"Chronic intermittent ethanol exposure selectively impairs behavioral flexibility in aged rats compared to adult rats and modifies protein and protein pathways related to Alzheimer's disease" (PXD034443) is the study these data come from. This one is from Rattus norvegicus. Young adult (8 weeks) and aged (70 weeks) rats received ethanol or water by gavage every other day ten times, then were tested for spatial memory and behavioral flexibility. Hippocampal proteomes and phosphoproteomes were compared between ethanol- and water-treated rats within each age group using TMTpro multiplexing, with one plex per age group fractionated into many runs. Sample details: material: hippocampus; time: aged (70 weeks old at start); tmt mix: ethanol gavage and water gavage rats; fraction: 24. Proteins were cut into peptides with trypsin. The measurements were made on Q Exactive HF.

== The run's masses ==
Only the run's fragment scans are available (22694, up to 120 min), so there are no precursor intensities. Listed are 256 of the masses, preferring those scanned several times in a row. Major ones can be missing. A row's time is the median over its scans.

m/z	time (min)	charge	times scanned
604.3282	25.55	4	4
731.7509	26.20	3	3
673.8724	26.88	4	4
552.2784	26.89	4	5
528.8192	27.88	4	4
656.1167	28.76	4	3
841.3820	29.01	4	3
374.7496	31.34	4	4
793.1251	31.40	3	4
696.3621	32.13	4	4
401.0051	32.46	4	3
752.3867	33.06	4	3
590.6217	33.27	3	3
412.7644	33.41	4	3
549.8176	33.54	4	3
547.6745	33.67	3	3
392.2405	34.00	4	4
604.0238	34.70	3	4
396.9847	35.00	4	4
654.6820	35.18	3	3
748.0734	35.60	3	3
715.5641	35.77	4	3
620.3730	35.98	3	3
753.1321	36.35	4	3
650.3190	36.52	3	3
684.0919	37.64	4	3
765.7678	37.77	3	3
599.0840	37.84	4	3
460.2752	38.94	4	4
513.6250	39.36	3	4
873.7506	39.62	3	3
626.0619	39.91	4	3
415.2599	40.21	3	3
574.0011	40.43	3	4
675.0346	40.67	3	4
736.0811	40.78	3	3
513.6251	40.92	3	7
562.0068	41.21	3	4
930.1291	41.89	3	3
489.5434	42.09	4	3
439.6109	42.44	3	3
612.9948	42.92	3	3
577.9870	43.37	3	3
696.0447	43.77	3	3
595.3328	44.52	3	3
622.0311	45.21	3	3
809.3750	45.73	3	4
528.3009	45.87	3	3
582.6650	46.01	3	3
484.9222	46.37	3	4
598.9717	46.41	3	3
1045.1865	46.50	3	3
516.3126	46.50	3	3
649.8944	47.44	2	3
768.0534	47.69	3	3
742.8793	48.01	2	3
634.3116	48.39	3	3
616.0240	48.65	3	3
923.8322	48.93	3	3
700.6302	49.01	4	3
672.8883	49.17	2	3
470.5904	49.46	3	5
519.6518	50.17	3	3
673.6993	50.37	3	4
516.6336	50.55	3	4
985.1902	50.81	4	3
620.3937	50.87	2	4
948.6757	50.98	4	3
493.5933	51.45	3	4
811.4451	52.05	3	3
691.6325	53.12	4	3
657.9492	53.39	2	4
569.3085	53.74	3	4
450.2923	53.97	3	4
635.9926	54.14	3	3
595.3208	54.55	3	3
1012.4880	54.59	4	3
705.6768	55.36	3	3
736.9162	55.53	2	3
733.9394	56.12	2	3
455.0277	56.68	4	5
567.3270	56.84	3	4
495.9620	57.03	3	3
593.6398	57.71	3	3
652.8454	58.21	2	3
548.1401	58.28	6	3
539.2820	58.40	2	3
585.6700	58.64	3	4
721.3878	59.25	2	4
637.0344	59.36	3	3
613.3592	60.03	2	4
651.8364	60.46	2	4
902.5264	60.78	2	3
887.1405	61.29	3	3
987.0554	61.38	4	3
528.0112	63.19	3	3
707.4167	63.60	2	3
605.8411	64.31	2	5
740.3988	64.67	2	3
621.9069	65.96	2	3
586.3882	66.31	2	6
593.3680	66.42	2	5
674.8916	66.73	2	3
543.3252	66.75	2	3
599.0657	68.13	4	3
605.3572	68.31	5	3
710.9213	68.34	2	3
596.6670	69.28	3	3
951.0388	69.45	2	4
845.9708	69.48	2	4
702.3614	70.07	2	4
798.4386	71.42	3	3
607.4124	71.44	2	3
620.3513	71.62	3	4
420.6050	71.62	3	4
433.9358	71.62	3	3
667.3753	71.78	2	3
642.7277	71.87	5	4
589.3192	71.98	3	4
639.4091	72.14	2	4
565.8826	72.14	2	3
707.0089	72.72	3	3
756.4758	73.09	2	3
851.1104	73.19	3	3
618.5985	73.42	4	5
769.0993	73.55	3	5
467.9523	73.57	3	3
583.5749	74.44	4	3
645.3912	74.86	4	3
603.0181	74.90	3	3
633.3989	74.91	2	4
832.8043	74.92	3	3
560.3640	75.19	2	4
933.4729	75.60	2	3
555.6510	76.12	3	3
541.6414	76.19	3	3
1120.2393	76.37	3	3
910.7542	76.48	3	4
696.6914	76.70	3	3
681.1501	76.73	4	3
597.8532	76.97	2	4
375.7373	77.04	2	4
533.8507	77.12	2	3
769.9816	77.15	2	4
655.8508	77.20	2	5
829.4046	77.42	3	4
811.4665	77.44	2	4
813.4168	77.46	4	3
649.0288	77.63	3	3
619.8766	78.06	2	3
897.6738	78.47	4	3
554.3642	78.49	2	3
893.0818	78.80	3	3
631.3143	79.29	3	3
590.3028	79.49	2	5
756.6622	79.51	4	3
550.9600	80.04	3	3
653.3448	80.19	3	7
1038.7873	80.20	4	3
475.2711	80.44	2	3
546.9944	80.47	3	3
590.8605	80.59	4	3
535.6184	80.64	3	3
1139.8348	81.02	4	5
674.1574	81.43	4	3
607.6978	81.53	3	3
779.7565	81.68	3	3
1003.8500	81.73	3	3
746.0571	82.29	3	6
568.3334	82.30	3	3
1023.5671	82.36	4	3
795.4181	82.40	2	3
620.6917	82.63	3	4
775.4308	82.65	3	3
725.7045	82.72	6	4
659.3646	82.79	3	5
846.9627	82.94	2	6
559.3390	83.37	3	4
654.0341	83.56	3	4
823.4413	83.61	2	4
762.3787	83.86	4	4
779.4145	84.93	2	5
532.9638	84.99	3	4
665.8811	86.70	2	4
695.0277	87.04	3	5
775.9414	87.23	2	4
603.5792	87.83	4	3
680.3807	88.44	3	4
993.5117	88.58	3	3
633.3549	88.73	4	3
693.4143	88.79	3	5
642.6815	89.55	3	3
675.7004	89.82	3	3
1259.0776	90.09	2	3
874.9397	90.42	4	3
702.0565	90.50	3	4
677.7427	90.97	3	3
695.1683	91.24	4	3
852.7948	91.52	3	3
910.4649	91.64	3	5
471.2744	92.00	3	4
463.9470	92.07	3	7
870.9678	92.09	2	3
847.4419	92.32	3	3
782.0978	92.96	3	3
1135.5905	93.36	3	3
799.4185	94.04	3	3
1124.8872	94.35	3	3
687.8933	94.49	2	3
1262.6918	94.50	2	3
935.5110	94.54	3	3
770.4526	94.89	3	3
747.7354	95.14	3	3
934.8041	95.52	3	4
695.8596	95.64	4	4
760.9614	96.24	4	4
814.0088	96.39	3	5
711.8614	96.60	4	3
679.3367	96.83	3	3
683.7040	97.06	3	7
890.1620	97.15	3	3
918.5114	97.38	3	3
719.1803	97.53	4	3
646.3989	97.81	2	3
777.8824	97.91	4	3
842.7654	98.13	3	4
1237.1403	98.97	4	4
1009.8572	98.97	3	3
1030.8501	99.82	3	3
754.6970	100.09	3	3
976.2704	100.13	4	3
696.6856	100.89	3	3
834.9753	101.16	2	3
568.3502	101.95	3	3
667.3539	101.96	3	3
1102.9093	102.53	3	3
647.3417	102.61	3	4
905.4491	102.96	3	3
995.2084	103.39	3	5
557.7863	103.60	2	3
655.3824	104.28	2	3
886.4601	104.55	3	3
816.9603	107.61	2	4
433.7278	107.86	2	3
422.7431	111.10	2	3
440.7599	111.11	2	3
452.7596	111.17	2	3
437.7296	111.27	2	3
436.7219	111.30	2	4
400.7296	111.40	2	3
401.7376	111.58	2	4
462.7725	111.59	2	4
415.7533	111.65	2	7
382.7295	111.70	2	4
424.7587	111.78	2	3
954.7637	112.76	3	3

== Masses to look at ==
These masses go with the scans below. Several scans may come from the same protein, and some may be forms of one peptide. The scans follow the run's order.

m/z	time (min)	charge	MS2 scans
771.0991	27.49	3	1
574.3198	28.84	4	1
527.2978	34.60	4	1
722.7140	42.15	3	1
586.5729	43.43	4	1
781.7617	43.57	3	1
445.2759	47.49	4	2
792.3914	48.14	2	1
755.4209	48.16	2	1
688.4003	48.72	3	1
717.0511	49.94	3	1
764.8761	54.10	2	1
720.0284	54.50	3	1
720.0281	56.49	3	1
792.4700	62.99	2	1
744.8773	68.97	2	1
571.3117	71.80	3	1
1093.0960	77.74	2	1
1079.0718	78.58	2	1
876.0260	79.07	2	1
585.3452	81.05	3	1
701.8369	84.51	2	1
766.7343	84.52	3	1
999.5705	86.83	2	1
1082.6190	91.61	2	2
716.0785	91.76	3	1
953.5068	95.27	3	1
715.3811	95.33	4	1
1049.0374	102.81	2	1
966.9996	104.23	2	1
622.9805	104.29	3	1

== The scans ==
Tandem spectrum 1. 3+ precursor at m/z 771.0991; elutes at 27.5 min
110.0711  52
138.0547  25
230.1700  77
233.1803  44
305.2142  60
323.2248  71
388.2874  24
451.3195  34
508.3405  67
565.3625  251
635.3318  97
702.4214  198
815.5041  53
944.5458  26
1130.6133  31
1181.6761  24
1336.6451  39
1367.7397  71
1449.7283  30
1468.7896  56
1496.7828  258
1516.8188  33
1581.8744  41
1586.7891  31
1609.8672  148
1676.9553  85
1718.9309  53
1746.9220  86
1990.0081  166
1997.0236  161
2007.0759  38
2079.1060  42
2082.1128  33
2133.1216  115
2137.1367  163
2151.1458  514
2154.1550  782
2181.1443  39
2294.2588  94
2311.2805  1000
Identified fragments: y1 +K(tmtpro) 451.3195 | y2 +G 508.3405 | y3 +G 565.3625 | y4 +H 702.4214 | y5 +L 815.5041 | y6 +E 944.5458 | y8 +GE 1130.6133 | y10 +K(tmtpro)N 1676.9553 | b3 +(tmtpro)-NTD 635.3318 | b5 +K(tmtpro)N 1181.6761 | b7 +GE 1367.7397 | b8 +E 1496.7828 | b9 +L 1609.8672 | b10 +H 1746.9220 | a8 1468.7896 | a9 1581.8744 | a10 1718.9309 | parent 2311.2805 | imm H 110.0711 | cleaved tag 305.2142
Peptide call: (tmtpro)-NTDK(tmtpro)NGEELHGGK(tmtpro) (confidence 99%)
Protein: Vacuolar protein sorting-associated protein 35 (Vps35, A0A8I6AI89)

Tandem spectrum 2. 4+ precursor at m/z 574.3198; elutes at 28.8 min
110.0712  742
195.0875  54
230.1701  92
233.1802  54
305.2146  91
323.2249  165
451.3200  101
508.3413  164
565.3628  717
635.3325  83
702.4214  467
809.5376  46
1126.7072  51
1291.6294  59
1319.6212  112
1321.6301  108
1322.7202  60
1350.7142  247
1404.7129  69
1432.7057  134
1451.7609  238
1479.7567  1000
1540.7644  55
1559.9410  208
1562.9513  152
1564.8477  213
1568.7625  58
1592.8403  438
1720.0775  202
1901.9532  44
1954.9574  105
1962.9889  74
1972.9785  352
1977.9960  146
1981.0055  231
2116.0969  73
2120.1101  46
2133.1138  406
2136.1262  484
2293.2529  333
Relative to scan 1, the neutral mass is about 17.03 Da lighter. The peaks in common include scan 1's b3, y1, y2, y3 and y4. Shifted by that mass: scan 1's b7 to 1350.7142, b8 to 1479.7567, b9 to 1592.8403.
Identified fragments: y1 +K(tmtpro) 451.3200 | y2 +G 508.3413 | y3 +G 565.3628 | y4 +H 702.4214 | b3 +(tmtpro)-NTD 635.3325 | b7 1350.7142 | b8 +E 1479.7567 | b9 +L 1592.8403 | a7 1322.7202 | a8 1451.7609 | a9 1564.8477 | HG internal 195.0875 | imm H 110.0712 | cleaved tag 305.2146
Peptide call: (tmtpro)-NTDK(tmtpro)N(-nh3)GEELHGGK(tmtpro) (confidence 70%)
Protein: Vacuolar protein sorting-associated protein 35 (Vps35, A0A8I6AI89), if the peptide is right

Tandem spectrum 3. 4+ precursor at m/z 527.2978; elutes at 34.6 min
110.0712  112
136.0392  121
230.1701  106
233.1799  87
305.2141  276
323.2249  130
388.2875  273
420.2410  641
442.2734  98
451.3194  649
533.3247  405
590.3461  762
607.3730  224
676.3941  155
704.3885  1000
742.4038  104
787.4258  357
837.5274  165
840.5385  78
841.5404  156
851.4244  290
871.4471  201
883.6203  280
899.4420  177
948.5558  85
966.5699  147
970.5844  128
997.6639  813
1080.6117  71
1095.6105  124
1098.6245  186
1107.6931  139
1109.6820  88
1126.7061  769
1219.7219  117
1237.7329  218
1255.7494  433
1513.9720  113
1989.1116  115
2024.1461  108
Identified fragments: y1 +K(tmtpro) 451.3194 | y2 +K(tmtpro) 883.6203 | y3 +N 997.6639 | y4 +E 1126.7061 | y5 +E 1255.7494 | y8^2 +GNM(ox) 787.4258 | b1 +(tmtpro)-D 420.2410 | b2 +L 533.3247 | b3 +G 590.3461 | b4 +N 704.3885 | b5 +M(ox) 851.4244 | y4-NH3 1109.6820 | y5-H2O 1237.7329 | a4 676.3941 | cleaved tag 305.2141
Peptide call: (tmtpro)-DLGNM(ox)EENK(tmtpro)K(tmtpro) (confidence 99%)
Protein: CD166 antigen (Alcam, O35112)

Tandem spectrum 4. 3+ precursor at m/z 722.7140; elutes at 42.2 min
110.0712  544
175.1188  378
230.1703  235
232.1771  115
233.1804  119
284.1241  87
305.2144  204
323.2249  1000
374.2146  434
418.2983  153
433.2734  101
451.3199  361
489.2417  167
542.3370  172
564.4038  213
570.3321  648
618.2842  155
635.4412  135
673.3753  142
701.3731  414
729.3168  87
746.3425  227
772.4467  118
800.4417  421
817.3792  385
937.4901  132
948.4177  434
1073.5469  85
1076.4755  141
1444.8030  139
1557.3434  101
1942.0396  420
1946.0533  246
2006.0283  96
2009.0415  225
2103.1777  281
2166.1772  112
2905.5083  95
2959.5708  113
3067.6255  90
Identified fragments: y1 +K(tmtpro) 451.3199 | y2 +L 564.4038 | y3 +A 635.4412 | b2 +(tmtpro)-AG 433.2734 | b3 +H 570.3321 | b4 +M 701.3731 | b5 +V 800.4417 | y6-NH3 937.4901 | a3 542.3370 | a4 673.3753 | a5 772.4467 | PAD internal 284.1241 | imm H 110.0712 | cleaved tag 305.2144
Peptide call: (tmtpro)-AGHMVPADQGDM(ox)ALK(tmtpro) as its M+1 isotope (confidence 85%); alternatively (tmtpro)-AGHMVPADQ(deam)GDM(ox)ALK(tmtpro) (confidence 10%)
Protein: Retinoid-inducible serine carboxypeptidase (Scpep1, Q920A6)

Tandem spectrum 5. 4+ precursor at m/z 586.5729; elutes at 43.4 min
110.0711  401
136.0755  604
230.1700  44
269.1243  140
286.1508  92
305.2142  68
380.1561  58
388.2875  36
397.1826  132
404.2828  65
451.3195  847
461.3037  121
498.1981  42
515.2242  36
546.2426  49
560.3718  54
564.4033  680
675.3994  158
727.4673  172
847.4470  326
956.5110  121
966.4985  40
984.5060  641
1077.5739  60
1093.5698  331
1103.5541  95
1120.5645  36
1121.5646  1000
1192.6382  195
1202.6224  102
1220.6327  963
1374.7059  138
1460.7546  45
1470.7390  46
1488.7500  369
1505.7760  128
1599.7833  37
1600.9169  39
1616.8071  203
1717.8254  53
Identified fragments: y1 +K(tmtpro) 451.3195 | y2 +L 564.4033 | y3 +Y 727.4673 | b1 +(tmtpro)-V 404.2828 | b2 +G 461.3037 | b3 +V 560.3718 | b4 +N(deam) 675.3994 | b6 +GD 847.4470 | b7 +H 984.5060 | b8 +H 1121.5646 | b9 +V 1220.6327 | b11 +PG 1374.7059 | b12 +N 1488.7500 | b13 +Q 1616.8071 | b7-H2O 966.4985 | b8-H2O 1103.5541 | b9-H2O 1202.6224 | b12-H2O 1470.7390 | b13-NH3 1599.7833 | a7 956.5110 | a8 1093.5698 | a9 1192.6382 | a12 1460.7546 | PGN internal 269.1243 | PGNQ internal 397.1826 | imm H 110.0711 | imm Y 136.0755 | cleaved tag 305.2142
Peptide call: (tmtpro)-VGVN(deam)GDHHVPGNQYLK(tmtpro) (confidence 99%)
Protein: Phospholipid phosphatase-related protein type 4 (Plppr4, Q7TMB7)

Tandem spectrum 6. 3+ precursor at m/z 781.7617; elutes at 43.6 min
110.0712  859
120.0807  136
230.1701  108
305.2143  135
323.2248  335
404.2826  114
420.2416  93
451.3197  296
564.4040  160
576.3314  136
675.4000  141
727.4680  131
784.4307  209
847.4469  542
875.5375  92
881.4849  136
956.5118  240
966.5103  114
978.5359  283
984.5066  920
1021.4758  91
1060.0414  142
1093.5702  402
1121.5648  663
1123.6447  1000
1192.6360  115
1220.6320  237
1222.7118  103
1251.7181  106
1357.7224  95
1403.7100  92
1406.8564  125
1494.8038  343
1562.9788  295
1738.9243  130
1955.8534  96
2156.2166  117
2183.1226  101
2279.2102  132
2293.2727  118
The same neutral mass as scan 5, at another charge and at about the same time. The peaks in common include that scan's b4, b6, b7, b8, b9, y1, y2 and y3.
Identified fragments: y1 +K(tmtpro) 451.3197 | y2 +L 564.4040 | y3 +Y 727.4680 | y7 1123.6447 | y8 +V 1222.7118 | b1 +(tmtpro)-V 404.2826 | b4 +GVN(deam) 675.4000 | b6 +GD 847.4469 | b7 +H 984.5066 | b8 +H 1121.5648 | b9 +V 1220.6320 | a7 956.5118 | a8 1093.5702 | a9 1192.6360 | imm H 110.0712 | cleaved tag 305.2143
Peptide call: (tmtpro)-VGVN(deam)GDHHVPGNQYLK(tmtpro) (confidence 95%)
Protein: Phospholipid phosphatase-related protein type 4 (Plppr4, Q7TMB7)

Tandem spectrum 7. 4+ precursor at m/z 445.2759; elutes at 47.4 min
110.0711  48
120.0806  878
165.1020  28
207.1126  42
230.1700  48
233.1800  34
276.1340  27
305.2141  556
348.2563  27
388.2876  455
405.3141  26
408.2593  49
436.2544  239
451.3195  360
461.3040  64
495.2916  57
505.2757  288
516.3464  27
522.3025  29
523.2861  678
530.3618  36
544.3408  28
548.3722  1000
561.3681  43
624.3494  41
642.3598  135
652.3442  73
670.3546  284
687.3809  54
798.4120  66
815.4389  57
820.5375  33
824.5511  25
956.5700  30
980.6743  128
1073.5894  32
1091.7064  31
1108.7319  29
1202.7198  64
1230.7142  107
Identified fragments: y1 +K(tmtpro) 451.3195 | y2 +P 548.3722 | y3 +K(tmtpro) 980.6743 | y4 +Q 1108.7319 | b1 +(tmtpro)-M 436.2544 | b2 +S 523.2861 | b3 +F 670.3546 | b4 +Q 798.4120 | b5 +K(tmtpro) 1230.7142 | y2-H2O 530.3618 | y4-NH3 1091.7064 | b2-H2O 505.2757 | b3-H2O 652.3442 | a1 408.2593 | a2 495.2916 | a3 642.3598 | a5 1202.7198 | FQ internal 276.1340 | QK(tmtpro) internal 561.3681 | imm F 120.0806 | cleaved tag 305.2141
Peptide call: (tmtpro)-MSFQK(tmtpro)PK(tmtpro) (confidence 99%)
Protein: Oxidation resistance protein 1 (Oxr1, Q4V8B0)

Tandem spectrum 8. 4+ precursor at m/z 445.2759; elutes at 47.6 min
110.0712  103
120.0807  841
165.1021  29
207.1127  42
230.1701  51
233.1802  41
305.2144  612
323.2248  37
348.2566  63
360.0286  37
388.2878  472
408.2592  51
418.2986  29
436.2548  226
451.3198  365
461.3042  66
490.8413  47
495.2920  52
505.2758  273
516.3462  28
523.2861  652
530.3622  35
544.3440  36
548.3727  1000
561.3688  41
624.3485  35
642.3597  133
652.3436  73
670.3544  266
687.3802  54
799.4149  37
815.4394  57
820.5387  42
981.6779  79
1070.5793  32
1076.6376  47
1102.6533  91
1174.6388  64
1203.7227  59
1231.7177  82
Same precursor as scan 7 and at about the same time. Recurring here: scan 7's b1, b2, b3, y1 and y2.
Identified fragments: y1 +K(tmtpro) 451.3198 | y2 +P 548.3727 | y3^2 +K(tmtpro) 490.8413 | b1 +(tmtpro)-M 436.2548 | b2 +S 523.2861 | b3 +F 670.3544 | y2-H2O 530.3622 | b2-H2O 505.2758 | b3-H2O 652.3436 | a1 408.2592 | a2 495.2920 | a3 642.3597 | QK(tmtpro) internal 561.3688 | imm F 120.0807 | cleaved tag 305.2144
Peptide call: (tmtpro)-MSFQK(tmtpro)PK(tmtpro) (confidence 99%)
Protein: Oxidation resistance protein 1 (Oxr1, Q4V8B0)

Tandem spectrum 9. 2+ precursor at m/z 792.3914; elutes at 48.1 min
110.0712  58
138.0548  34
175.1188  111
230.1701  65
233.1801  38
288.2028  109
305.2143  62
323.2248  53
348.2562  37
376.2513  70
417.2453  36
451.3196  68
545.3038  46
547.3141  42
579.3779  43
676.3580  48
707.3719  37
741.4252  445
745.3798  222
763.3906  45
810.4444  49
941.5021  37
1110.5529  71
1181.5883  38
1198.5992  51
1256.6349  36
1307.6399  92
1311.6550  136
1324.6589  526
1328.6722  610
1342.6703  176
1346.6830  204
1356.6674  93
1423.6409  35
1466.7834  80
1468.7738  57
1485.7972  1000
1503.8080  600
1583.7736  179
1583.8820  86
Identified fragments: y1 +R 175.1188 | y2 +L 288.2028 | y3 +E 417.2453 | y4 +Q 545.3038 | y6 +PV 741.4252 | b1 +(tmtpro)-A 376.2513 | b3 +GN 547.3141 | b4 +E 676.3580 | y7-H3PO4 810.4444 | y10-H3PO4 1110.5529 | b5-H3PO4 745.3798 | b7-H3PO4 941.5021 | b9-H3PO4 1198.5992 | a1 348.2562 | parent 1583.7736 | cleaved tag 305.2143
Peptide call: (tmtpro)-AGNES(ph)PVQELR (confidence 99%)
Protein: WD repeat-containing protein 44 (Wdr44, Q9R037)

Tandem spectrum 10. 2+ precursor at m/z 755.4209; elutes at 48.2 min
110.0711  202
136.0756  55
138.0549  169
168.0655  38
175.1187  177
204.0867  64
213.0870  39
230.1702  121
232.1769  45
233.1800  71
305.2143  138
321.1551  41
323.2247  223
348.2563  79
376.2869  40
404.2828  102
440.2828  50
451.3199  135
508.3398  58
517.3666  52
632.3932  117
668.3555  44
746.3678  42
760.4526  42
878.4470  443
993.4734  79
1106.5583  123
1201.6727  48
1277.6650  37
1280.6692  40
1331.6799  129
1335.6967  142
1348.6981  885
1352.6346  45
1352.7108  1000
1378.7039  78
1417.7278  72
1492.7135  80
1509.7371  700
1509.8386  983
Identified fragments: y1 +R 175.1187 | y7 878.4470 | y8 +D 993.4734 | y9 +I 1106.5583 | b1 +(tmtpro)-V 404.2828 | b2 +I 517.3666 | b3 +D 632.3932 | b4 +Q 760.4526 | y2-NH3 321.1551 | a1 376.2869 | parent 1509.8386 | imm Y 136.0756 | cleaved tag 305.2143
Peptide call: (tmtpro)-VIDQQNGLYR (confidence 99%)
Protein: Replication protein A subunit (Rpa1, Q7TP21)

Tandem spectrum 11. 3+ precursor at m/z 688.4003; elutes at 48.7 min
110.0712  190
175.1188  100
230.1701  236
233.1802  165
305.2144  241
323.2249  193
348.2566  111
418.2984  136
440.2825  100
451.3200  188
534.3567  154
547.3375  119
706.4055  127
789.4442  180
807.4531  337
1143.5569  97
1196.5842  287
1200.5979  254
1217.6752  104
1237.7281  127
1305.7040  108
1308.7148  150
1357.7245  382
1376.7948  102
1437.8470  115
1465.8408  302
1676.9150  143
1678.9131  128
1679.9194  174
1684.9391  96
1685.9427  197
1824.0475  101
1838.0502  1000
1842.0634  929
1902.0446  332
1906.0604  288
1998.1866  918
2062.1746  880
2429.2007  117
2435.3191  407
Identified fragments: y1 +K(tmtpro) 451.3200 | b1 +(tmtpro)-I 418.2984 | b2 +E 547.3375 | b5 +K(tmtpro)EE 1237.7281 | b7 +LD 1465.8408 | y2-CH4SO 534.3567 | a7 1437.8470 | cleaved tag 305.2144
Peptide call: (tmtpro)-IEK(tmtpro)EELDM(ox)K(tmtpro) (confidence 90%)
Protein: NudC domain-containing protein 1 (Nudcd1, A0A9K3Y8F7)

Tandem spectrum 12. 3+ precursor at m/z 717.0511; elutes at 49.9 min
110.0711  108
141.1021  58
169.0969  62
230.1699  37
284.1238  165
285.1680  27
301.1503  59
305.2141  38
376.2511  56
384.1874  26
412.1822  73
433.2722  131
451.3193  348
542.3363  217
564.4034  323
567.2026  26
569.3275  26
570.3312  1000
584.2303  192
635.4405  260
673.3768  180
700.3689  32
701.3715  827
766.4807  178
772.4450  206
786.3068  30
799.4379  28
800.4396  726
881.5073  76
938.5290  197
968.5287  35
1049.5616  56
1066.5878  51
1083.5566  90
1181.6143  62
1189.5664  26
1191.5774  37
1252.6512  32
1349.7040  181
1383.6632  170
Identified fragments: y1 +K(tmtpro) 451.3193 | y2 +L 564.4034 | y3 +A 635.4405 | y4 +M 766.4807 | y5 +D 881.5073 | y6 +G 938.5290 | y7 +Q 1066.5878 | y8 +D 1181.6143 | y9 +A 1252.6512 | y10 +P 1349.7040 | b1 +(tmtpro)-A 376.2511 | b2 +G 433.2722 | b3 +H 570.3312 | b4 +M 701.3715 | b5 +V 800.4396 | b7 +PA 968.5287 | b8 +D 1083.5566 | b11 +QGD 1383.6632 | y7-NH3 1049.5616 | a3 542.3363 | a4 673.3768 | a5 772.4450 | PA-CO internal 141.1021 | PA internal 169.0969 | PAD internal 284.1238 | PADQ internal 412.1822 | PADQGD internal 584.2303 | imm H 110.0711 | cleaved tag 305.2141
Peptide call: (tmtpro)-AGHMVPADQGDMALK(tmtpro) (confidence 99%)
Protein: Retinoid-inducible serine carboxypeptidase (Scpep1, Q920A6)

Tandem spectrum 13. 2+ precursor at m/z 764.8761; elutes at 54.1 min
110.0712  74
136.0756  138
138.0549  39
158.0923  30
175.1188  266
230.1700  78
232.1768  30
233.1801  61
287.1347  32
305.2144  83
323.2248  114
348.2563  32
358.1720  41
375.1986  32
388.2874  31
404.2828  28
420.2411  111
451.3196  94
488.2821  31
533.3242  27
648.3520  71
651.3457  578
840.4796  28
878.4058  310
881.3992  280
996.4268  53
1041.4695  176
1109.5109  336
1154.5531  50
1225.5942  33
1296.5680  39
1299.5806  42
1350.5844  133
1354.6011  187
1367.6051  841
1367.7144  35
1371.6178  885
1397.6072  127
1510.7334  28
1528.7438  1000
Identified fragments: y1 +R 175.1188 | y3 +AE 375.1986 | y4 +L 488.2821 | y5 +Y 651.3457 | y7 +DD 881.3992 | y8 +D 996.4268 | y9 +I 1109.5109 | b1 +(tmtpro)-D 420.2411 | b2 +I 533.3242 | b3 +D 648.3520 | b5 +DD 878.4058 | b6 +Y 1041.4695 | b7 +L 1154.5531 | b8 +A 1225.5942 | y1-NH3 158.0923 | y2-NH3 287.1347 | y3-NH3 358.1720 | parent 1528.7438 | imm Y 136.0756 | cleaved tag 305.2144
Peptide call: (tmtpro)-DIDDDYLAER (confidence 99%)
Protein: TBC1 domain containing kinase (Tbck, A0ABK0M685)

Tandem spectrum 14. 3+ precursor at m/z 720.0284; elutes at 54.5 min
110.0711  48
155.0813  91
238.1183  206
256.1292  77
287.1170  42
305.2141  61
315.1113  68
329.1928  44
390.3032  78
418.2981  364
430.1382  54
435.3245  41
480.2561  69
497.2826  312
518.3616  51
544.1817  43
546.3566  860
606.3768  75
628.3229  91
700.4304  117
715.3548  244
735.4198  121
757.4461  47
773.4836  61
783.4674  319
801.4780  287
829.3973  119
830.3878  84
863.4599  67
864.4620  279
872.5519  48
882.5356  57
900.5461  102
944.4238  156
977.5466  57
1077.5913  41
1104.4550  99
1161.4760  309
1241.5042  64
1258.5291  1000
Identified fragments: y3 +GPR 329.1928 | y5 +PA 497.2826 | y6 +M 628.3229 | y7 +S 715.3548 | y8 +N 829.3973 | y9 +N(deam) 944.4238 | y10 +C(cam) 1104.4550 | y11 +G 1161.4760 | y12 +P 1258.5291 | b1 +(tmtpro)-I 418.2981 | b2 +Q 546.3566 | b4 +PG 700.4304 | b5 +T 801.4780 | b6 +V 900.5461 | y5-NH3 480.2561 | y12-NH3 1241.5042 | b5-H2O 783.4674 | b6-H2O 882.5356 | a1 390.3032 | a2 518.3616 | a5 773.4836 | a6 872.5519 | PG internal 155.0813 | PGT-H2O internal 238.1183 | PGT internal 256.1292 | PGC(cam) internal 315.1113 | PGC(cam)N(deam) internal 430.1382 | PGC(cam)N(deam)N internal 544.1817 | cleaved tag 305.2141
Peptide call: (tmtpro)-IQPGTVPGC(cam)N(deam)NSMPAGPR (confidence 50%); alternatively (tmtpro)-IQPGTVPGC(cam)NN(deam)SMPAGPR (confidence 45%)
Protein: Phospholipid phosphatase-related protein type 4 (Plppr4, Q7TMB7)

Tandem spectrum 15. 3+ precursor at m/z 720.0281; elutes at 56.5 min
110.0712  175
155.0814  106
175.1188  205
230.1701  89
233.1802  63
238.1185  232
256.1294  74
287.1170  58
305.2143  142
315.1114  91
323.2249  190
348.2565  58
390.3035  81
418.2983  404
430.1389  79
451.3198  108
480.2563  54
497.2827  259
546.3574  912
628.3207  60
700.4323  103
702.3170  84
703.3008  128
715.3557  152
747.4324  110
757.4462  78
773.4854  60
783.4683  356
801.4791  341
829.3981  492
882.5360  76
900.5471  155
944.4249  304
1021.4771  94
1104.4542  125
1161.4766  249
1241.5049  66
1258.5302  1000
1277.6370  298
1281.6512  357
Identified fragments: y1 +R 175.1188 | y5 497.2827 | y6 +M 628.3207 | y7 +S 715.3557 | y8 +N 829.3981 | y9 +N(deam) 944.4249 | y10 +C(cam) 1104.4542 | y11 +G 1161.4766 | y12 +P 1258.5302 | b1 +(tmtpro)-I 418.2983 | b2 +Q 546.3574 | b4 +PG 700.4323 | b5 +T 801.4791 | b6 +V 900.5471 | y5-NH3 480.2563 | y12-NH3 1241.5049 | b5-H2O 783.4683 | b6-H2O 882.5360 | a1 390.3035 | a5 773.4854 | PG internal 155.0814 | PGT-H2O internal 238.1185 | PGT internal 256.1294 | PGC(cam) internal 315.1114 | PGC(cam)N(deam) internal 430.1389 | cleaved tag 305.2143
Peptide call: (tmtpro)-IQPGTVPGC(cam)N(deam)NSMPAGPR (confidence 98%)
Protein: Phospholipid phosphatase-related protein type 4 (Plppr4, Q7TMB7)

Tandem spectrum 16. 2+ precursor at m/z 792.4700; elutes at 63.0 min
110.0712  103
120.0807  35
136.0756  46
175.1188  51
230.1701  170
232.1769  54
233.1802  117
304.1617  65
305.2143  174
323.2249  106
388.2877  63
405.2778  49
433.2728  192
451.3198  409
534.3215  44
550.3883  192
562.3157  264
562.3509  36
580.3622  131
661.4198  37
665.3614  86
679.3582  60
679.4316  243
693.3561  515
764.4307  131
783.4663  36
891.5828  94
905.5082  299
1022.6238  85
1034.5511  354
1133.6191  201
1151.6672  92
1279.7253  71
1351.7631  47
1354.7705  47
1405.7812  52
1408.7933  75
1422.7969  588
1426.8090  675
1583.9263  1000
Identified fragments: y1 +K(tmtpro) 451.3198 | y2 +V 550.3883 | y3 +E 679.4316 | y5 +VI 891.5828 | y6 +M 1022.6238 | y7 +E 1151.6672 | b1 +(tmtpro)-Q 433.2728 | b2 +E 562.3157 | b3 +M 693.3561 | b5 +VI 905.5082 | b6 +E 1034.5511 | b7 +V 1133.6191 | y3-H2O 661.4198 | a1 405.2778 | a2 534.3215 | a3 665.3614 | parent-H2O^2 783.4663 | parent 1583.9263 | cleaved tag 305.2143
Peptide call: (tmtpro)-QEMVIEVK(tmtpro) (confidence 99%)
Protein: Rho guanine nucleotide exchange factor 17 (Arhgef17, A0A0G2JXT9)

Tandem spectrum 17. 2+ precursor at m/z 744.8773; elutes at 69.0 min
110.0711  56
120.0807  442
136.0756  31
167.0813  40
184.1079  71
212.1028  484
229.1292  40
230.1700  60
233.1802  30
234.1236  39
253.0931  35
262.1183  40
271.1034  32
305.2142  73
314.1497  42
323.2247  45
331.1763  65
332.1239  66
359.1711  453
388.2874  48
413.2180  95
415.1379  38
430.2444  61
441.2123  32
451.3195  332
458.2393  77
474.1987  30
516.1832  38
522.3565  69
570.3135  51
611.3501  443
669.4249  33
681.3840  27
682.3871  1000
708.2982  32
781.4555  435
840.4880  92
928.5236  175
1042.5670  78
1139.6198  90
Identified fragments: y1 +K(tmtpro) 451.3195 | y2 +C(cam) 611.3501 | y3 +A 682.3871 | y4 +V 781.4555 | y5 +F 928.5236 | y6 +N 1042.5670 | y7 +P 1139.6198 | y7^2 570.3135 | b6 708.2982 | b3-H2O 332.1239 | PN-CO internal 184.1079 | PN internal 212.1028 | NF-CO internal 234.1236 | NF internal 262.1183 | FPN internal 359.1711 | PNFV internal 458.2393 | imm F 120.0807 | cleaved tag 305.2142
Peptide call: DSFPNFVAC(cam)K(tmtpro) (confidence 99%)
Protein: NADH dehydrogenase [ubiquinone] 1 beta subcomplex subunit 7 (Ndufb7, D3ZLT1)

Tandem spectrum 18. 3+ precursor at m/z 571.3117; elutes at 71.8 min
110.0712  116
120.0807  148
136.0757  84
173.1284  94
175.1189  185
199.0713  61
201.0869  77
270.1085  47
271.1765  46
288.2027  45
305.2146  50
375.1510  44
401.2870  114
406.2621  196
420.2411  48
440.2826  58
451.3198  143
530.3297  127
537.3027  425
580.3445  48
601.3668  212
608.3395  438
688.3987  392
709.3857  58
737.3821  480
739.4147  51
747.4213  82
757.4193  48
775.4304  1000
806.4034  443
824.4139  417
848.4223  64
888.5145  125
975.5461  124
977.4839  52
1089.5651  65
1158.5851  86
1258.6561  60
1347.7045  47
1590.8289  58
Identified fragments: y1 +R 175.1189 | y2 +L 288.2027 | y3 +L 401.2870 | y4 +E 530.3297 | y5 +A 601.3668 | y6 +S 688.3987 | y7 +S 775.4304 | y8 +L 888.5145 | y9 +S 975.5461 | b1 +(tmtpro)-T 406.2621 | b2 +M 537.3027 | b3 +A 608.3395 | b4 +E 737.3821 | b5 +S 824.4139 | y2-NH3 271.1765 | y7-H2O 757.4193 | b5-H2O 806.4034 | a3 580.3445 | a4 709.3857 | AE internal 201.0869 | SSAE internal 375.1510 | cleaved tag 305.2146
Peptide call: (tmtpro)-TMAESLSSAELLR (confidence 99%)
Protein: Cytoplasmic FMR1-interacting protein (Cyfip1, A0A0G2K472)

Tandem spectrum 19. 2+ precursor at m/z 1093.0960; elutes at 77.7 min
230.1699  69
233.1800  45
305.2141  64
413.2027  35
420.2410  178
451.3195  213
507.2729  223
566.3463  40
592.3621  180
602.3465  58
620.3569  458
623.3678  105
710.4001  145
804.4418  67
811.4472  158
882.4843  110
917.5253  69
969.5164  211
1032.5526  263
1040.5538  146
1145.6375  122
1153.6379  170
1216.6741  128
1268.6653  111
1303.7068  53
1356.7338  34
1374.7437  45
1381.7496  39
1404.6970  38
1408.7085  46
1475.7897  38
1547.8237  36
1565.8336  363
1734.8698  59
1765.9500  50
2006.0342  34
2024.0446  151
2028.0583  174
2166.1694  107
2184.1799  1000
Identified fragments: y1 +K(tmtpro) 451.3195 | y2 +D 566.3463 | y3 +G 623.3678 | y4 +S 710.4001 | y5 +T 811.4472 | y6 +A 882.4843 | y7 +S 969.5164 | y8 +A 1040.5538 | y9 +L 1153.6379 | y10 +D 1268.6653 | y11 +L 1381.7496 | y13 +PS 1565.8336 | y15 +SL 1765.9500 | b1 +(tmtpro)-D 420.2410 | b2 +S 507.2729 | b3 +L 620.3569 | b5 +PS 804.4418 | b6 +L 917.5253 | b7 +D 1032.5526 | b8 +L 1145.6375 | b9 +A 1216.6741 | b10 +S 1303.7068 | b11 +A 1374.7437 | b12 +T 1475.7897 | b15 +SGD 1734.8698 | y13-H2O 1547.8237 | b3-H2O 602.3465 | b11-H2O 1356.7338 | a3 592.3621 | PSLD internal 413.2027 | cleaved tag 305.2141
Peptide call: (tmtpro)-DSLPSLDLASATSGDK(tmtpro) (confidence 99%)
Protein: WD repeat-containing protein 44 (Wdr44, Q9R037)

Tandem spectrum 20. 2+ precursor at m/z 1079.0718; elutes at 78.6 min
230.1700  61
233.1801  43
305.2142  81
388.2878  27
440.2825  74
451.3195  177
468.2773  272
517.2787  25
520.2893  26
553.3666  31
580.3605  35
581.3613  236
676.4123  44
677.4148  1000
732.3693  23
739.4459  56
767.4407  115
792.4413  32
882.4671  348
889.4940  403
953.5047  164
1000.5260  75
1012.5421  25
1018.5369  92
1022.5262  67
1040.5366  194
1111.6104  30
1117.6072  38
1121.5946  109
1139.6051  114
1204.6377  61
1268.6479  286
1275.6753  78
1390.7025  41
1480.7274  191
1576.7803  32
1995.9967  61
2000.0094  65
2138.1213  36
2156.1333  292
Identified fragments: y1 +K(tmtpro) 451.3195 | y2 +E 580.3605 | y3 +P 677.4148 | y4 +D 792.4413 | y5 +P 889.4940 | y6 +E 1018.5369 | y7 +V 1117.6072 | y8 +S 1204.6377 | y9 +A 1275.6753 | y10 +D 1390.7025 | y11 +W 1576.7803 | b1 +(tmtpro)-Y 468.2773 | b2 +L 581.3613 | b3 +W 767.4407 | b4 +D 882.4671 | b5 +A 953.5047 | b6 +S 1040.5366 | b7 +V 1139.6051 | b8 +E 1268.6479 | b10 +PD 1480.7274 | y6-H2O 1000.5260 | b6-H2O 1022.5262 | b7-H2O 1121.5946 | a1 440.2825 | a2 553.3666 | a3 739.4459 | a6 1012.5421 | a7 1111.6104 | cleaved tag 305.2142
Peptide call: (tmtpro)-YLWDASVEPDPEK(tmtpro) (confidence 99%)
Protein: NADH dehydrogenase [ubiquinone] 1 beta subcomplex subunit 7 (Ndufb7, D3ZLT1)

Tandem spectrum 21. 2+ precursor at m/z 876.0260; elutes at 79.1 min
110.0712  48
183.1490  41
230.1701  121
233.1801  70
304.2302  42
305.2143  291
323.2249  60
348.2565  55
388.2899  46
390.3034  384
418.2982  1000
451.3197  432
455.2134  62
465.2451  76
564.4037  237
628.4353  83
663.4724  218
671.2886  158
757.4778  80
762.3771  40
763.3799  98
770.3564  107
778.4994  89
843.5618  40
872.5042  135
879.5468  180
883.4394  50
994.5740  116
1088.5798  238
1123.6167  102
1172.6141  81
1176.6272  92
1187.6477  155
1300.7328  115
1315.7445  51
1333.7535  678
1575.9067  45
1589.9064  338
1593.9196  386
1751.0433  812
Identified fragments: y1 +K(tmtpro) 451.3197 | y2 +I 564.4037 | y3 +V 663.4724 | y4 +D 778.4994 | y5 +T 879.5468 | y6 +D 994.5740 | y7 +E 1123.6167 | y9 +PL 1333.7535 | b1 +(tmtpro)-L 418.2982 | b3 +PL 628.4353 | b4 +E 757.4778 | b5 +D 872.5042 | b7 +TD 1088.5798 | b8 +V 1187.6477 | b9 +I 1300.7328 | y9-H2O 1315.7445 | a1 390.3034 | parent 1751.0433 | PLED internal 455.2134 | PLEDTD internal 671.2886 | cleaved tag 305.2143
Peptide call: (tmtpro)-LPLEDTDVIK(tmtpro) (confidence 99%)
Protein: Rho guanine nucleotide exchange factor 17 (Arhgef17, A0A0G2JXT9)

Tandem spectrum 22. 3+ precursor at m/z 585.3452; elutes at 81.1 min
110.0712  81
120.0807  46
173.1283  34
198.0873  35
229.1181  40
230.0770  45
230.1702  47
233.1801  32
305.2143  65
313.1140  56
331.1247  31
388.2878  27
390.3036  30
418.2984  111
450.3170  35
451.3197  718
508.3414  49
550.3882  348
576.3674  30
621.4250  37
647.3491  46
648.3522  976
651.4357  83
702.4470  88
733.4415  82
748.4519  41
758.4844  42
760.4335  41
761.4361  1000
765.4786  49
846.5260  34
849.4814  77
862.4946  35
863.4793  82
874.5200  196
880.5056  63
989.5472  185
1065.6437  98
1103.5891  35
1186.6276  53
Identified fragments: y1 +K(tmtpro) 451.3197 | y2 +V 550.3882 | y3 +T 651.4357 | y4 +N 765.4786 | y5 +D 880.5056 | b1 +(tmtpro)-I 418.2984 | b3 +DD 648.3522 | b4 +L 761.4361 | b5 +I 874.5200 | b6 +D 989.5472 | b7 +N 1103.5891 | y4-NH3 748.4519 | y5-H2O 862.4946 | y5-NH3 863.4793 | b8-H2O 1186.6276 | a1 390.3036 | a4 733.4415 | a5 846.5260 | DL internal 229.1181 | DN internal 230.0770 | DNT-H2O internal 313.1140 | DNT internal 331.1247 | cleaved tag 305.2143
Peptide call: (tmtpro)-IDDLIDNTVK(tmtpro) (confidence 99%)
Protein: Calcium dependent secretion activator 2 (Cadps2, A0A8I6GDI0)

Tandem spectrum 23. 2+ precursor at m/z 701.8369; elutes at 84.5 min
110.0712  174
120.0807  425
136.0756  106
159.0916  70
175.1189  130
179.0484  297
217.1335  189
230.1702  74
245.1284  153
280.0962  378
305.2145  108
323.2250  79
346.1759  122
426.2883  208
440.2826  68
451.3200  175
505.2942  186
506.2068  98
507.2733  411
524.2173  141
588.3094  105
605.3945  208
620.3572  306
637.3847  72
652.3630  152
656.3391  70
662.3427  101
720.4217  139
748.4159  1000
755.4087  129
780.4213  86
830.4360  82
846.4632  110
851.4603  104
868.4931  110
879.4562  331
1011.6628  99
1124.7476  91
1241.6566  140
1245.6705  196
Identified fragments: y1 +C(cam) 179.0484 | y2 +T 280.0962 | y4 +PF 524.2173 | b2 +(tmtpro)-SD 507.2733 | b3 +I 620.3572 | b4 +Q 748.4159 | b5 +M 879.4562 | y4-H2O 506.2068 | a4 720.4217 | a5 851.4603 | PF-CO internal 217.1335 | PF internal 245.1284 | PFT internal 346.1759 | imm F 120.0807 | cleaved tag 305.2145
Peptide call: (tmtpro)-SDIQMPFTC(cam) (confidence 99%)
Protein: CD166 antigen (Alcam, O35112)

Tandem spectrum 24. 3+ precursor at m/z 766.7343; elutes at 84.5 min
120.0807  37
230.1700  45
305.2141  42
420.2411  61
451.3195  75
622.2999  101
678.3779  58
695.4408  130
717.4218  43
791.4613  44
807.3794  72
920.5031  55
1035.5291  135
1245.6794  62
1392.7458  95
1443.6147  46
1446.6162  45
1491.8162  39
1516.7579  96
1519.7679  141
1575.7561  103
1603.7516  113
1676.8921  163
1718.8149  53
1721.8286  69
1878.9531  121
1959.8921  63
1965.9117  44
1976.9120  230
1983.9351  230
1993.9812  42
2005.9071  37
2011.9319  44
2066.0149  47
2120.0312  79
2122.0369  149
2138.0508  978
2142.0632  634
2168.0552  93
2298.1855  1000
Identified fragments: y1 +K(tmtpro) 451.3195 | y3 +PF 695.4408 | y9 1245.6794 | y10 +F 1392.7458 | y11 +V 1491.8162 | y13 +GQ 1676.8921 | y15 +SD 1878.9531 | b1 +(tmtpro)-D 420.2411 | b3 +SD 622.2999 | b5 +GQ 807.3794 | b13 1603.7516 | a13 1575.7561 | parent 2298.1855 | imm F 120.0807 | cleaved tag 305.2141
Peptide call: (tmtpro)-DSDGQVFGALASEPFK(tmtpro) + a sodium ion in place of a proton (+21.982 Da) (site open) (confidence 40%)
Protein: Oxidation resistance protein 1 (Oxr1, Q4V8B0), if the peptide is right

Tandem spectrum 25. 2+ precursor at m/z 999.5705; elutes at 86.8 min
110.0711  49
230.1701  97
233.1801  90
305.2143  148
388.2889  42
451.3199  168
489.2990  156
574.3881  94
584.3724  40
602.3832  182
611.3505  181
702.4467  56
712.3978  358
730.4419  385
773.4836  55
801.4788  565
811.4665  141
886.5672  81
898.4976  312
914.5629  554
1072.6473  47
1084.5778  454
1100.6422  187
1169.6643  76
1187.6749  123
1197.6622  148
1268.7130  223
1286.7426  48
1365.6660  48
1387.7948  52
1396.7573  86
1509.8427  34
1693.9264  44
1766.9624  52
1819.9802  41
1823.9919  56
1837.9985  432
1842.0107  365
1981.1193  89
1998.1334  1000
Identified fragments: y1 +K(tmtpro) 451.3199 | y2 +C(cam) 611.3505 | y3 +T 712.3978 | y4 +V 811.4665 | y5 +S 898.4976 | y6 +W 1084.5778 | y7 +I 1197.6622 | y9 +QA 1396.7573 | y10 +L 1509.8427 | b2 +(tmtpro)-PS 489.2990 | b3 +L 602.3832 | b4 +Q 730.4419 | b5 +A 801.4788 | b6 +I 914.5629 | b7 +W 1100.6422 | b8 +S 1187.6749 | b9 +V 1286.7426 | b10 +T 1387.7948 | b3-H2O 584.3724 | b8-H2O 1169.6643 | a3 574.3881 | a4 702.4467 | a5 773.4836 | a6 886.5672 | a7 1072.6473 | parent 1998.1334 | cleaved tag 305.2143
Peptide call: (tmtpro)-PSLQAIWSVTC(cam)K(tmtpro) (confidence 99%)
Protein: Tectonin beta-propeller repeat-containing protein 1 (Tecpr1, Q3ZBA0)

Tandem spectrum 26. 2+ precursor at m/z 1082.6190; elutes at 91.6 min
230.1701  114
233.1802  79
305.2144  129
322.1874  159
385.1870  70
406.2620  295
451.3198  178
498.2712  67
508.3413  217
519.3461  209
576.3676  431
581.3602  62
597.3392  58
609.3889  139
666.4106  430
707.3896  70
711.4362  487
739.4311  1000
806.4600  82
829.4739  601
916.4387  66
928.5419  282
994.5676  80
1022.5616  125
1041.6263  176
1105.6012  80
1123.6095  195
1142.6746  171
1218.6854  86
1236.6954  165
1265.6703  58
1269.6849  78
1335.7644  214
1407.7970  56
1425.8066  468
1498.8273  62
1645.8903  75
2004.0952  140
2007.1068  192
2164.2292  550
Identified fragments: y1 +K(tmtpro) 451.3198 | y2 +G 508.3413 | y3 +T 609.3889 | y4 +G 666.4106 | y5 +Y 829.4739 | y6 +V 928.5419 | y7 +L 1041.6263 | y8 +T 1142.6746 | y10 +PW 1425.8066 | y12 +GY 1645.8903 | b1 +(tmtpro)-T 406.2620 | b2 +I 519.3461 | b3 +G 576.3676 | b4 +Y 739.4311 | b6 +PW 1022.5616 | b7 +T 1123.6095 | b8 +L 1236.6954 | b9 +V 1335.7644 | b10 +Y 1498.8273 | y10-H2O 1407.7970 | b7-H2O 1105.6012 | b8-H2O 1218.6854 | a4 711.4362 | a6 994.5676 | parent 2164.2292 | PWT internal 385.1870 | PWTL internal 498.2712 | PWTLV internal 597.3392 | cleaved tag 305.2144
Peptide call: (tmtpro)-TIGYPWTLVYGTGK(tmtpro) (confidence 99%)
Protein: Oxidation resistance protein 1 (Oxr1, Q4V8B0)

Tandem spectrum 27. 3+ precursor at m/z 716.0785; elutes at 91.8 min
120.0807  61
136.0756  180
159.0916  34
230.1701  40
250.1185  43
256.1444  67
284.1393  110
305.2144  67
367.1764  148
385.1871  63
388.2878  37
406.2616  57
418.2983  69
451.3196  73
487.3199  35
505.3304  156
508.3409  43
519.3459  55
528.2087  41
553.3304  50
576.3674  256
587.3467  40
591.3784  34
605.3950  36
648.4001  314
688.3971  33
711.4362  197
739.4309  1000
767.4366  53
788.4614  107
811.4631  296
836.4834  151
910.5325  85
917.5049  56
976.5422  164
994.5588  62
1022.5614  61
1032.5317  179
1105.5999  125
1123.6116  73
Against scan 26, the neutral mass is about 18.01 Da lighter. Shared peaks include scan 26's b1, b2, b3, b4, b6, b7, y1 and y2. Moved by the same mass: scan 26's y3 to 591.3784, y4 to 648.4001, y5 to 811.4631, y6 to 910.5325.
Identified fragments: y1 +K(tmtpro) 451.3196 | y2 +G 508.3409 | y3 +T(-h2o) 591.3784 | y4 +G 648.4001 | y5 +Y 811.4631 | y6 +V 910.5325 | b1 +(tmtpro)-T 406.2616 | b2 +I 519.3459 | b3 +G 576.3674 | b4 +Y 739.4309 | b5 +P 836.4834 | b6 +W 1022.5614 | b7 +T 1123.6116 | b7-H2O 1105.5999 | a4 711.4362 | PW-CO internal 256.1444 | PW internal 284.1393 | PWT-H2O internal 367.1764 | PWT internal 385.1871 | imm Y 136.0756 | imm W 159.0916 | cleaved tag 305.2144
Peptide call: (tmtpro)-TIGYPWTLVYGT(-h2o)GK(tmtpro) (confidence 90%)
Protein: Oxidation resistance protein 1 (Oxr1, Q4V8B0)

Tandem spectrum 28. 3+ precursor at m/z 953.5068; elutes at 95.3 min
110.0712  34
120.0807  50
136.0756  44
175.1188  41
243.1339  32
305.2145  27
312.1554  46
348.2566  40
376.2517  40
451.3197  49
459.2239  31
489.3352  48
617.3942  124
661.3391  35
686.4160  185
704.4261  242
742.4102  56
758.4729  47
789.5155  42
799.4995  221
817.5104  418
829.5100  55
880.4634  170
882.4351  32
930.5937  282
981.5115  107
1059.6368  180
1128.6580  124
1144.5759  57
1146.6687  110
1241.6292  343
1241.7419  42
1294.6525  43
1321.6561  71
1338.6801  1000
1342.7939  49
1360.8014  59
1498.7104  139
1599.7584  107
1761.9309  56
Identified fragments: y1 +R 175.1188 | y7 880.4634 | y8 +T 981.5115 | y9 +Y 1144.5759 | y10 +P 1241.6292 | y11 +P 1338.6801 | y12 +C(cam) 1498.7104 | y13 +T 1599.7584 | b1 +(tmtpro)-A 376.2517 | b2 +L 489.3352 | b3 +Q 617.3942 | b4 +S 704.4261 | b5 +L 817.5104 | b6 +L 930.5937 | b7 +E 1059.6368 | b8 +S 1146.6687 | b10 +LT 1360.8014 | y11-NH3 1321.6561 | b4-H2O 686.4160 | b5-H2O 799.4995 | b8-H2O 1128.6580 | b9-H2O 1241.7419 | b10-H2O 1342.7939 | a1 348.2566 | a5 789.5155 | LE internal 243.1339 | PPYT internal 459.2239 | imm H 110.0712 | imm Y 136.0756 | cleaved tag 305.2145
Peptide call: (tmtpro)-ALQSLLESLTC(cam)PPYTPTQHLER (confidence 99%)
Protein: CYFIP related Rac1 interactor A (Cyria, A6HAQ2)

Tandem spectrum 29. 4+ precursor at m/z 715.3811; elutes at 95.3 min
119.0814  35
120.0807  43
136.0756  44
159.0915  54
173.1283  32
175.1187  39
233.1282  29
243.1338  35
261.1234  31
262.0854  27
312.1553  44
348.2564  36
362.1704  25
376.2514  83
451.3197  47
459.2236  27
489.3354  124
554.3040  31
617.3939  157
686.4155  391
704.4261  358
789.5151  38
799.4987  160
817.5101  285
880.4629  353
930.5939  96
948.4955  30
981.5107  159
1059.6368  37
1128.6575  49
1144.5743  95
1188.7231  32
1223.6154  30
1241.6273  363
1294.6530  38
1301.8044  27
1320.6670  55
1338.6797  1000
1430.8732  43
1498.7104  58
Same neutral mass as scan 28, in a different charge state and at about the same time. Recurring here: that scan's b7, y1, y7, y8, y9, y10, y11 and y12.
Identified fragments: y1 +R 175.1187 | y4 +HLE 554.3040 | y7 +PTQ 880.4629 | y8 +T 981.5107 | y9 +Y 1144.5743 | y10 +P 1241.6273 | y11 +P 1338.6797 | y12 +C(cam) 1498.7104 | b1 +(tmtpro)-A 376.2514 | b2 +L 489.3354 | b3 +Q 617.3939 | b4 +S 704.4261 | b5 +L 817.5101 | b6 +L 930.5939 | b7 +E 1059.6368 | y10-H2O 1223.6154 | y11-H2O 1320.6670 | b4-H2O 686.4155 | b5-H2O 799.4987 | b8-H2O 1128.6575 | a1 348.2564 | a5 789.5151 | PY-CO internal 233.1282 | LE internal 243.1338 | PY internal 261.1234 | TC(cam) internal 262.0854 | PYT internal 362.1704 | PPYT internal 459.2236 | imm Y 136.0756
Peptide call: (tmtpro)-ALQSLLESLTC(cam)PPYTPTQHLER (confidence 99%)
Protein: CYFIP related Rac1 interactor A (Cyria, A6HAQ2)

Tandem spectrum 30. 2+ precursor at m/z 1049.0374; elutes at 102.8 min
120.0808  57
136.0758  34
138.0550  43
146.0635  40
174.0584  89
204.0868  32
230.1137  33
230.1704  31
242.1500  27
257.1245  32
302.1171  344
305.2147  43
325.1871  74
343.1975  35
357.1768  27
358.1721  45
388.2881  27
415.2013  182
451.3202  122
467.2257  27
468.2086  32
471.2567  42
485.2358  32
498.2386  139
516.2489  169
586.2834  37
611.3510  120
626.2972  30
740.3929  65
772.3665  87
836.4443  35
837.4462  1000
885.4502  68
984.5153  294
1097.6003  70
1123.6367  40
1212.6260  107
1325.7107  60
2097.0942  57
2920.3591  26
Identified fragments: y1 +K(tmtpro) 451.3202 | y2 +C(cam) 611.3510 | y3 +E 740.3929 | y4 +P 837.4462 | y5 +F 984.5153 | y6 +L 1097.6003 | y7 +D 1212.6260 | y8 +L 1325.7107 | b1 +(ac)-M 174.0584 | b2 +Q 302.1171 | b3 +L 415.2013 | b4 +T 516.2489 | b6 +QQ 772.3665 | b7 +L 885.4502 | b4-H2O 498.2386 | b5-H2O 626.2972 | a1 146.0635 | TQ internal 230.1137 | QL internal 242.1500 | QQ internal 257.1245 | QLT-H2O internal 325.1871 | QLT internal 343.1975 | QLD internal 357.1768 | TQQ internal 358.1721 | QLTQ internal 471.2567 | QQLD internal 485.2358 | imm F 120.0808 | cleaved tag 305.2147
Peptide call: (ac)-MQLTQQLDLFPEC(cam)K(tmtpro) (confidence 99%)
Protein: EKC/KEOPS complex subunit Tprkb (Tprkb, Q5PQR8)

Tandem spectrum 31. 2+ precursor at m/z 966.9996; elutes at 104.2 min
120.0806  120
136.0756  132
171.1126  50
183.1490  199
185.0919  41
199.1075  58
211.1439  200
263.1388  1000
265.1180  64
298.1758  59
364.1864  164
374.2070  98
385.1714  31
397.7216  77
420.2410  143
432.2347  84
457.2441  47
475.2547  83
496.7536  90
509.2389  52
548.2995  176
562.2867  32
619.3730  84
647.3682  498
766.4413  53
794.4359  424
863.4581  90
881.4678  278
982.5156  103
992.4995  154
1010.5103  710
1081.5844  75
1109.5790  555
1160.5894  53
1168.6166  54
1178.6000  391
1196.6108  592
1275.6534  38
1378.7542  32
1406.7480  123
Identified fragments: y2 +PF 263.1388 | y3 +T 364.1864 | b1 +(tmtpro)-D 420.2410 | b2 +Q 548.2995 | b3 +V 647.3682 | b4 +F 794.4359 | b5 +S 881.4678 | b6 +E 1010.5103 | b7 +V 1109.5790 | b8 +S 1196.6108 | b10 +PL 1406.7480 | y4-H2O 509.2389 | b5-H2O 863.4581 | b6-H2O 992.4995 | b8-H2O 1178.6000 | b9-H2O 1275.6534 | a3 619.3730 | a4 766.4413 | a6 982.5156 | a7 1081.5844 | a8 1168.6166 | a10 1378.7542 | TP-CO internal 171.1126 | PL-CO internal 183.1490 | SP internal 185.0919 | TP internal 199.1075 | PL internal 211.1439 | YT internal 265.1180 | SPL internal 298.1758 | PLY internal 374.2070 | PLYT internal 475.2547 | imm F 120.0806 | imm Y 136.0756
Peptide call: (tmtpro)-DQVFSEVSPLYTPF (confidence 99%)
Protein: TBC1 domain containing kinase (Tbck, A0ABK0M685)

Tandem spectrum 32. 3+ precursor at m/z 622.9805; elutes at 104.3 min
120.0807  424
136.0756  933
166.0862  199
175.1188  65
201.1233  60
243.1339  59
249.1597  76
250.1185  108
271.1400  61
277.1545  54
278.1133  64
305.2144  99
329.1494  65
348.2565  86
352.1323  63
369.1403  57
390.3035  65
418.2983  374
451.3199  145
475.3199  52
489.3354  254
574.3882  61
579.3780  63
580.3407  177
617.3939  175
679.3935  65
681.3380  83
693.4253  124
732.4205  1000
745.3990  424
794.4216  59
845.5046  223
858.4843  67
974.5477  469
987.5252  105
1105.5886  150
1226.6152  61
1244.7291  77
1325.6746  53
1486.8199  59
Identified fragments: y1 +F 166.0862 | y2 +Y 329.1494 | b1 +(tmtpro)-I 418.2983 | b2 +A 489.3354 | b3 +Q 617.3939 | b4 +D 732.4205 | b5 +L 845.5046 | b6 +E 974.5477 | b7 +M 1105.5886 | b9 +YG 1325.6746 | a1 390.3035 | LE internal 243.1339 | NY-CO internal 250.1185 | GVN internal 271.1400 | NY internal 278.1133 | MYG internal 352.1323 | imm F 120.0807 | imm Y 136.0756 | cleaved tag 305.2144
Peptide call: (tmtpro)-IAQDLEMYGVNYF (confidence 99%)
Protein: Moesin (Msn, O35763) (or a close relative)

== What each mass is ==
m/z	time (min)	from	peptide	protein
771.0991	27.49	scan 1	(tmtpro)-NTDK(tmtpro)NGEELHGGK(tmtpro)	Vps35
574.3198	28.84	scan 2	(tmtpro)-NTDK(tmtpro)N(-nh3)GEELHGGK(tmtpro) (uncertain)	Vps35, if the peptide is right
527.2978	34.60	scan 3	(tmtpro)-DLGNM(ox)EENK(tmtpro)K(tmtpro)	Alcam
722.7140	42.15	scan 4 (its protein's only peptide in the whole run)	(tmtpro)-AGHMVPADQGDM(ox)ALK(tmtpro) as its M+1 isotope	Scpep1 (rests on one peptide)
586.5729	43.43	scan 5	(tmtpro)-VGVN(deam)GDHHVPGNQYLK(tmtpro)	Plppr4
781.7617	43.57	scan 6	(tmtpro)-VGVN(deam)GDHHVPGNQYLK(tmtpro)	Plppr4
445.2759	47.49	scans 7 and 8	(tmtpro)-MSFQK(tmtpro)PK(tmtpro)	Oxr1
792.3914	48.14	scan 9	(tmtpro)-AGNES(ph)PVQELR	Wdr44
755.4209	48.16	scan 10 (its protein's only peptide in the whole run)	(tmtpro)-VIDQQNGLYR	Rpa1 (rests on one peptide)
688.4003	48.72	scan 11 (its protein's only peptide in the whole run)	(tmtpro)-IEK(tmtpro)EELDM(ox)K(tmtpro)	Nudcd1 (rests on one peptide)
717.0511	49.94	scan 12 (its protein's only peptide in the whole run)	(tmtpro)-AGHMVPADQGDMALK(tmtpro)	Scpep1 (rests on one peptide)
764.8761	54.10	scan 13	(tmtpro)-DIDDDYLAER	Tbck
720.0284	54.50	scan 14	(tmtpro)-IQPGTVPGC(cam)N(deam)NSMPAGPR (site uncertain)	Plppr4
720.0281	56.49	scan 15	(tmtpro)-IQPGTVPGC(cam)N(deam)NSMPAGPR	Plppr4
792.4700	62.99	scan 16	(tmtpro)-QEMVIEVK(tmtpro)	Arhgef17
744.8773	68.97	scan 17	DSFPNFVAC(cam)K(tmtpro)	Ndufb7
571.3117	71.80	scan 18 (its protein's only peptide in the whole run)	(tmtpro)-TMAESLSSAELLR	Cyfip1 (rests on one peptide)
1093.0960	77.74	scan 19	(tmtpro)-DSLPSLDLASATSGDK(tmtpro)	Wdr44
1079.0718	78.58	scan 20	(tmtpro)-YLWDASVEPDPEK(tmtpro)	Ndufb7
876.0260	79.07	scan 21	(tmtpro)-LPLEDTDVIK(tmtpro)	Arhgef17
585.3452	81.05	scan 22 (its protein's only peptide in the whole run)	(tmtpro)-IDDLIDNTVK(tmtpro)	Cadps2 (rests on one peptide)
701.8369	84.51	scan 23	(tmtpro)-SDIQMPFTC(cam)	Alcam
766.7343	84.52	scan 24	(tmtpro)-DSDGQVFGALASEPFK(tmtpro) with a sodium ion in place of a proton (+21.982 Da); the site is not settled (only a guess)	Oxr1, if the peptide is right
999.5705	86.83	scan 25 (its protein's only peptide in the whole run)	(tmtpro)-PSLQAIWSVTC(cam)K(tmtpro)	Tecpr1 (rests on one peptide)
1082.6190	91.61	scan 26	(tmtpro)-TIGYPWTLVYGTGK(tmtpro)	Oxr1
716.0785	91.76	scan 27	(tmtpro)-TIGYPWTLVYGT(-h2o)GK(tmtpro)	Oxr1
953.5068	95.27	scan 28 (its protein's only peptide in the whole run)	(tmtpro)-ALQSLLESLTC(cam)PPYTPTQHLER	Cyria (rests on one peptide)
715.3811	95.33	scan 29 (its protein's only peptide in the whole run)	(tmtpro)-ALQSLLESLTC(cam)PPYTPTQHLER	Cyria (rests on one peptide)
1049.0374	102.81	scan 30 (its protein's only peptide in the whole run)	(ac)-MQLTQQLDLFPEC(cam)K(tmtpro)	Tprkb (rests on one peptide)
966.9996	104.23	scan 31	(tmtpro)-DQVFSEVSPLYTPF	Tbck
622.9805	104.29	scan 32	(tmtpro)-IAQDLEMYGVNYF	Msn (or a close relative)

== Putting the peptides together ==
- Scans 3 and 23: 2 peptides of CD166 antigen (Alcam, O35112). These scans cover residues 212-220 and 564-573 of its 583 residues.
- Scans 5, 6, 14 and 15: 2 peptides of Phospholipid phosphatase-related protein type 4 (Plppr4, Q7TMB7). These scans cover residues 490-523 of its 766 residues.
- Scans 7, 8, 26 and 27: 2 peptides of Oxidation resistance protein 1 (Oxr1, Q4V8B0). These scans cover residues 82-88 and 696-709 of its 839 residues. Scan 24 may belong here too.
- Scans 9 and 19: 2 peptides of WD repeat-containing protein 44 (Wdr44, Q9R037). These scans cover residues 36-46 and 291-306 of its 908 residues.
- Scans 13 and 31: 2 peptides of TBC1 domain containing kinase (Tbck, A0ABK0M685). These scans cover residues 270-283 and 311-320 of its 922 residues.
- Scans 16 and 21: 2 peptides of Rho guanine nucleotide exchange factor 17 (Arhgef17, A0A0G2JXT9). These scans cover residues 1285-1292 and 1347-1356 of its 2057 residues.
- Scans 17 and 20: 2 peptides of NADH dehydrogenase [ubiquinone] 1 beta subcomplex subunit 7 (Ndufb7, D3ZLT1). These scans cover residues 9-21 and 72-81 of its 137 residues.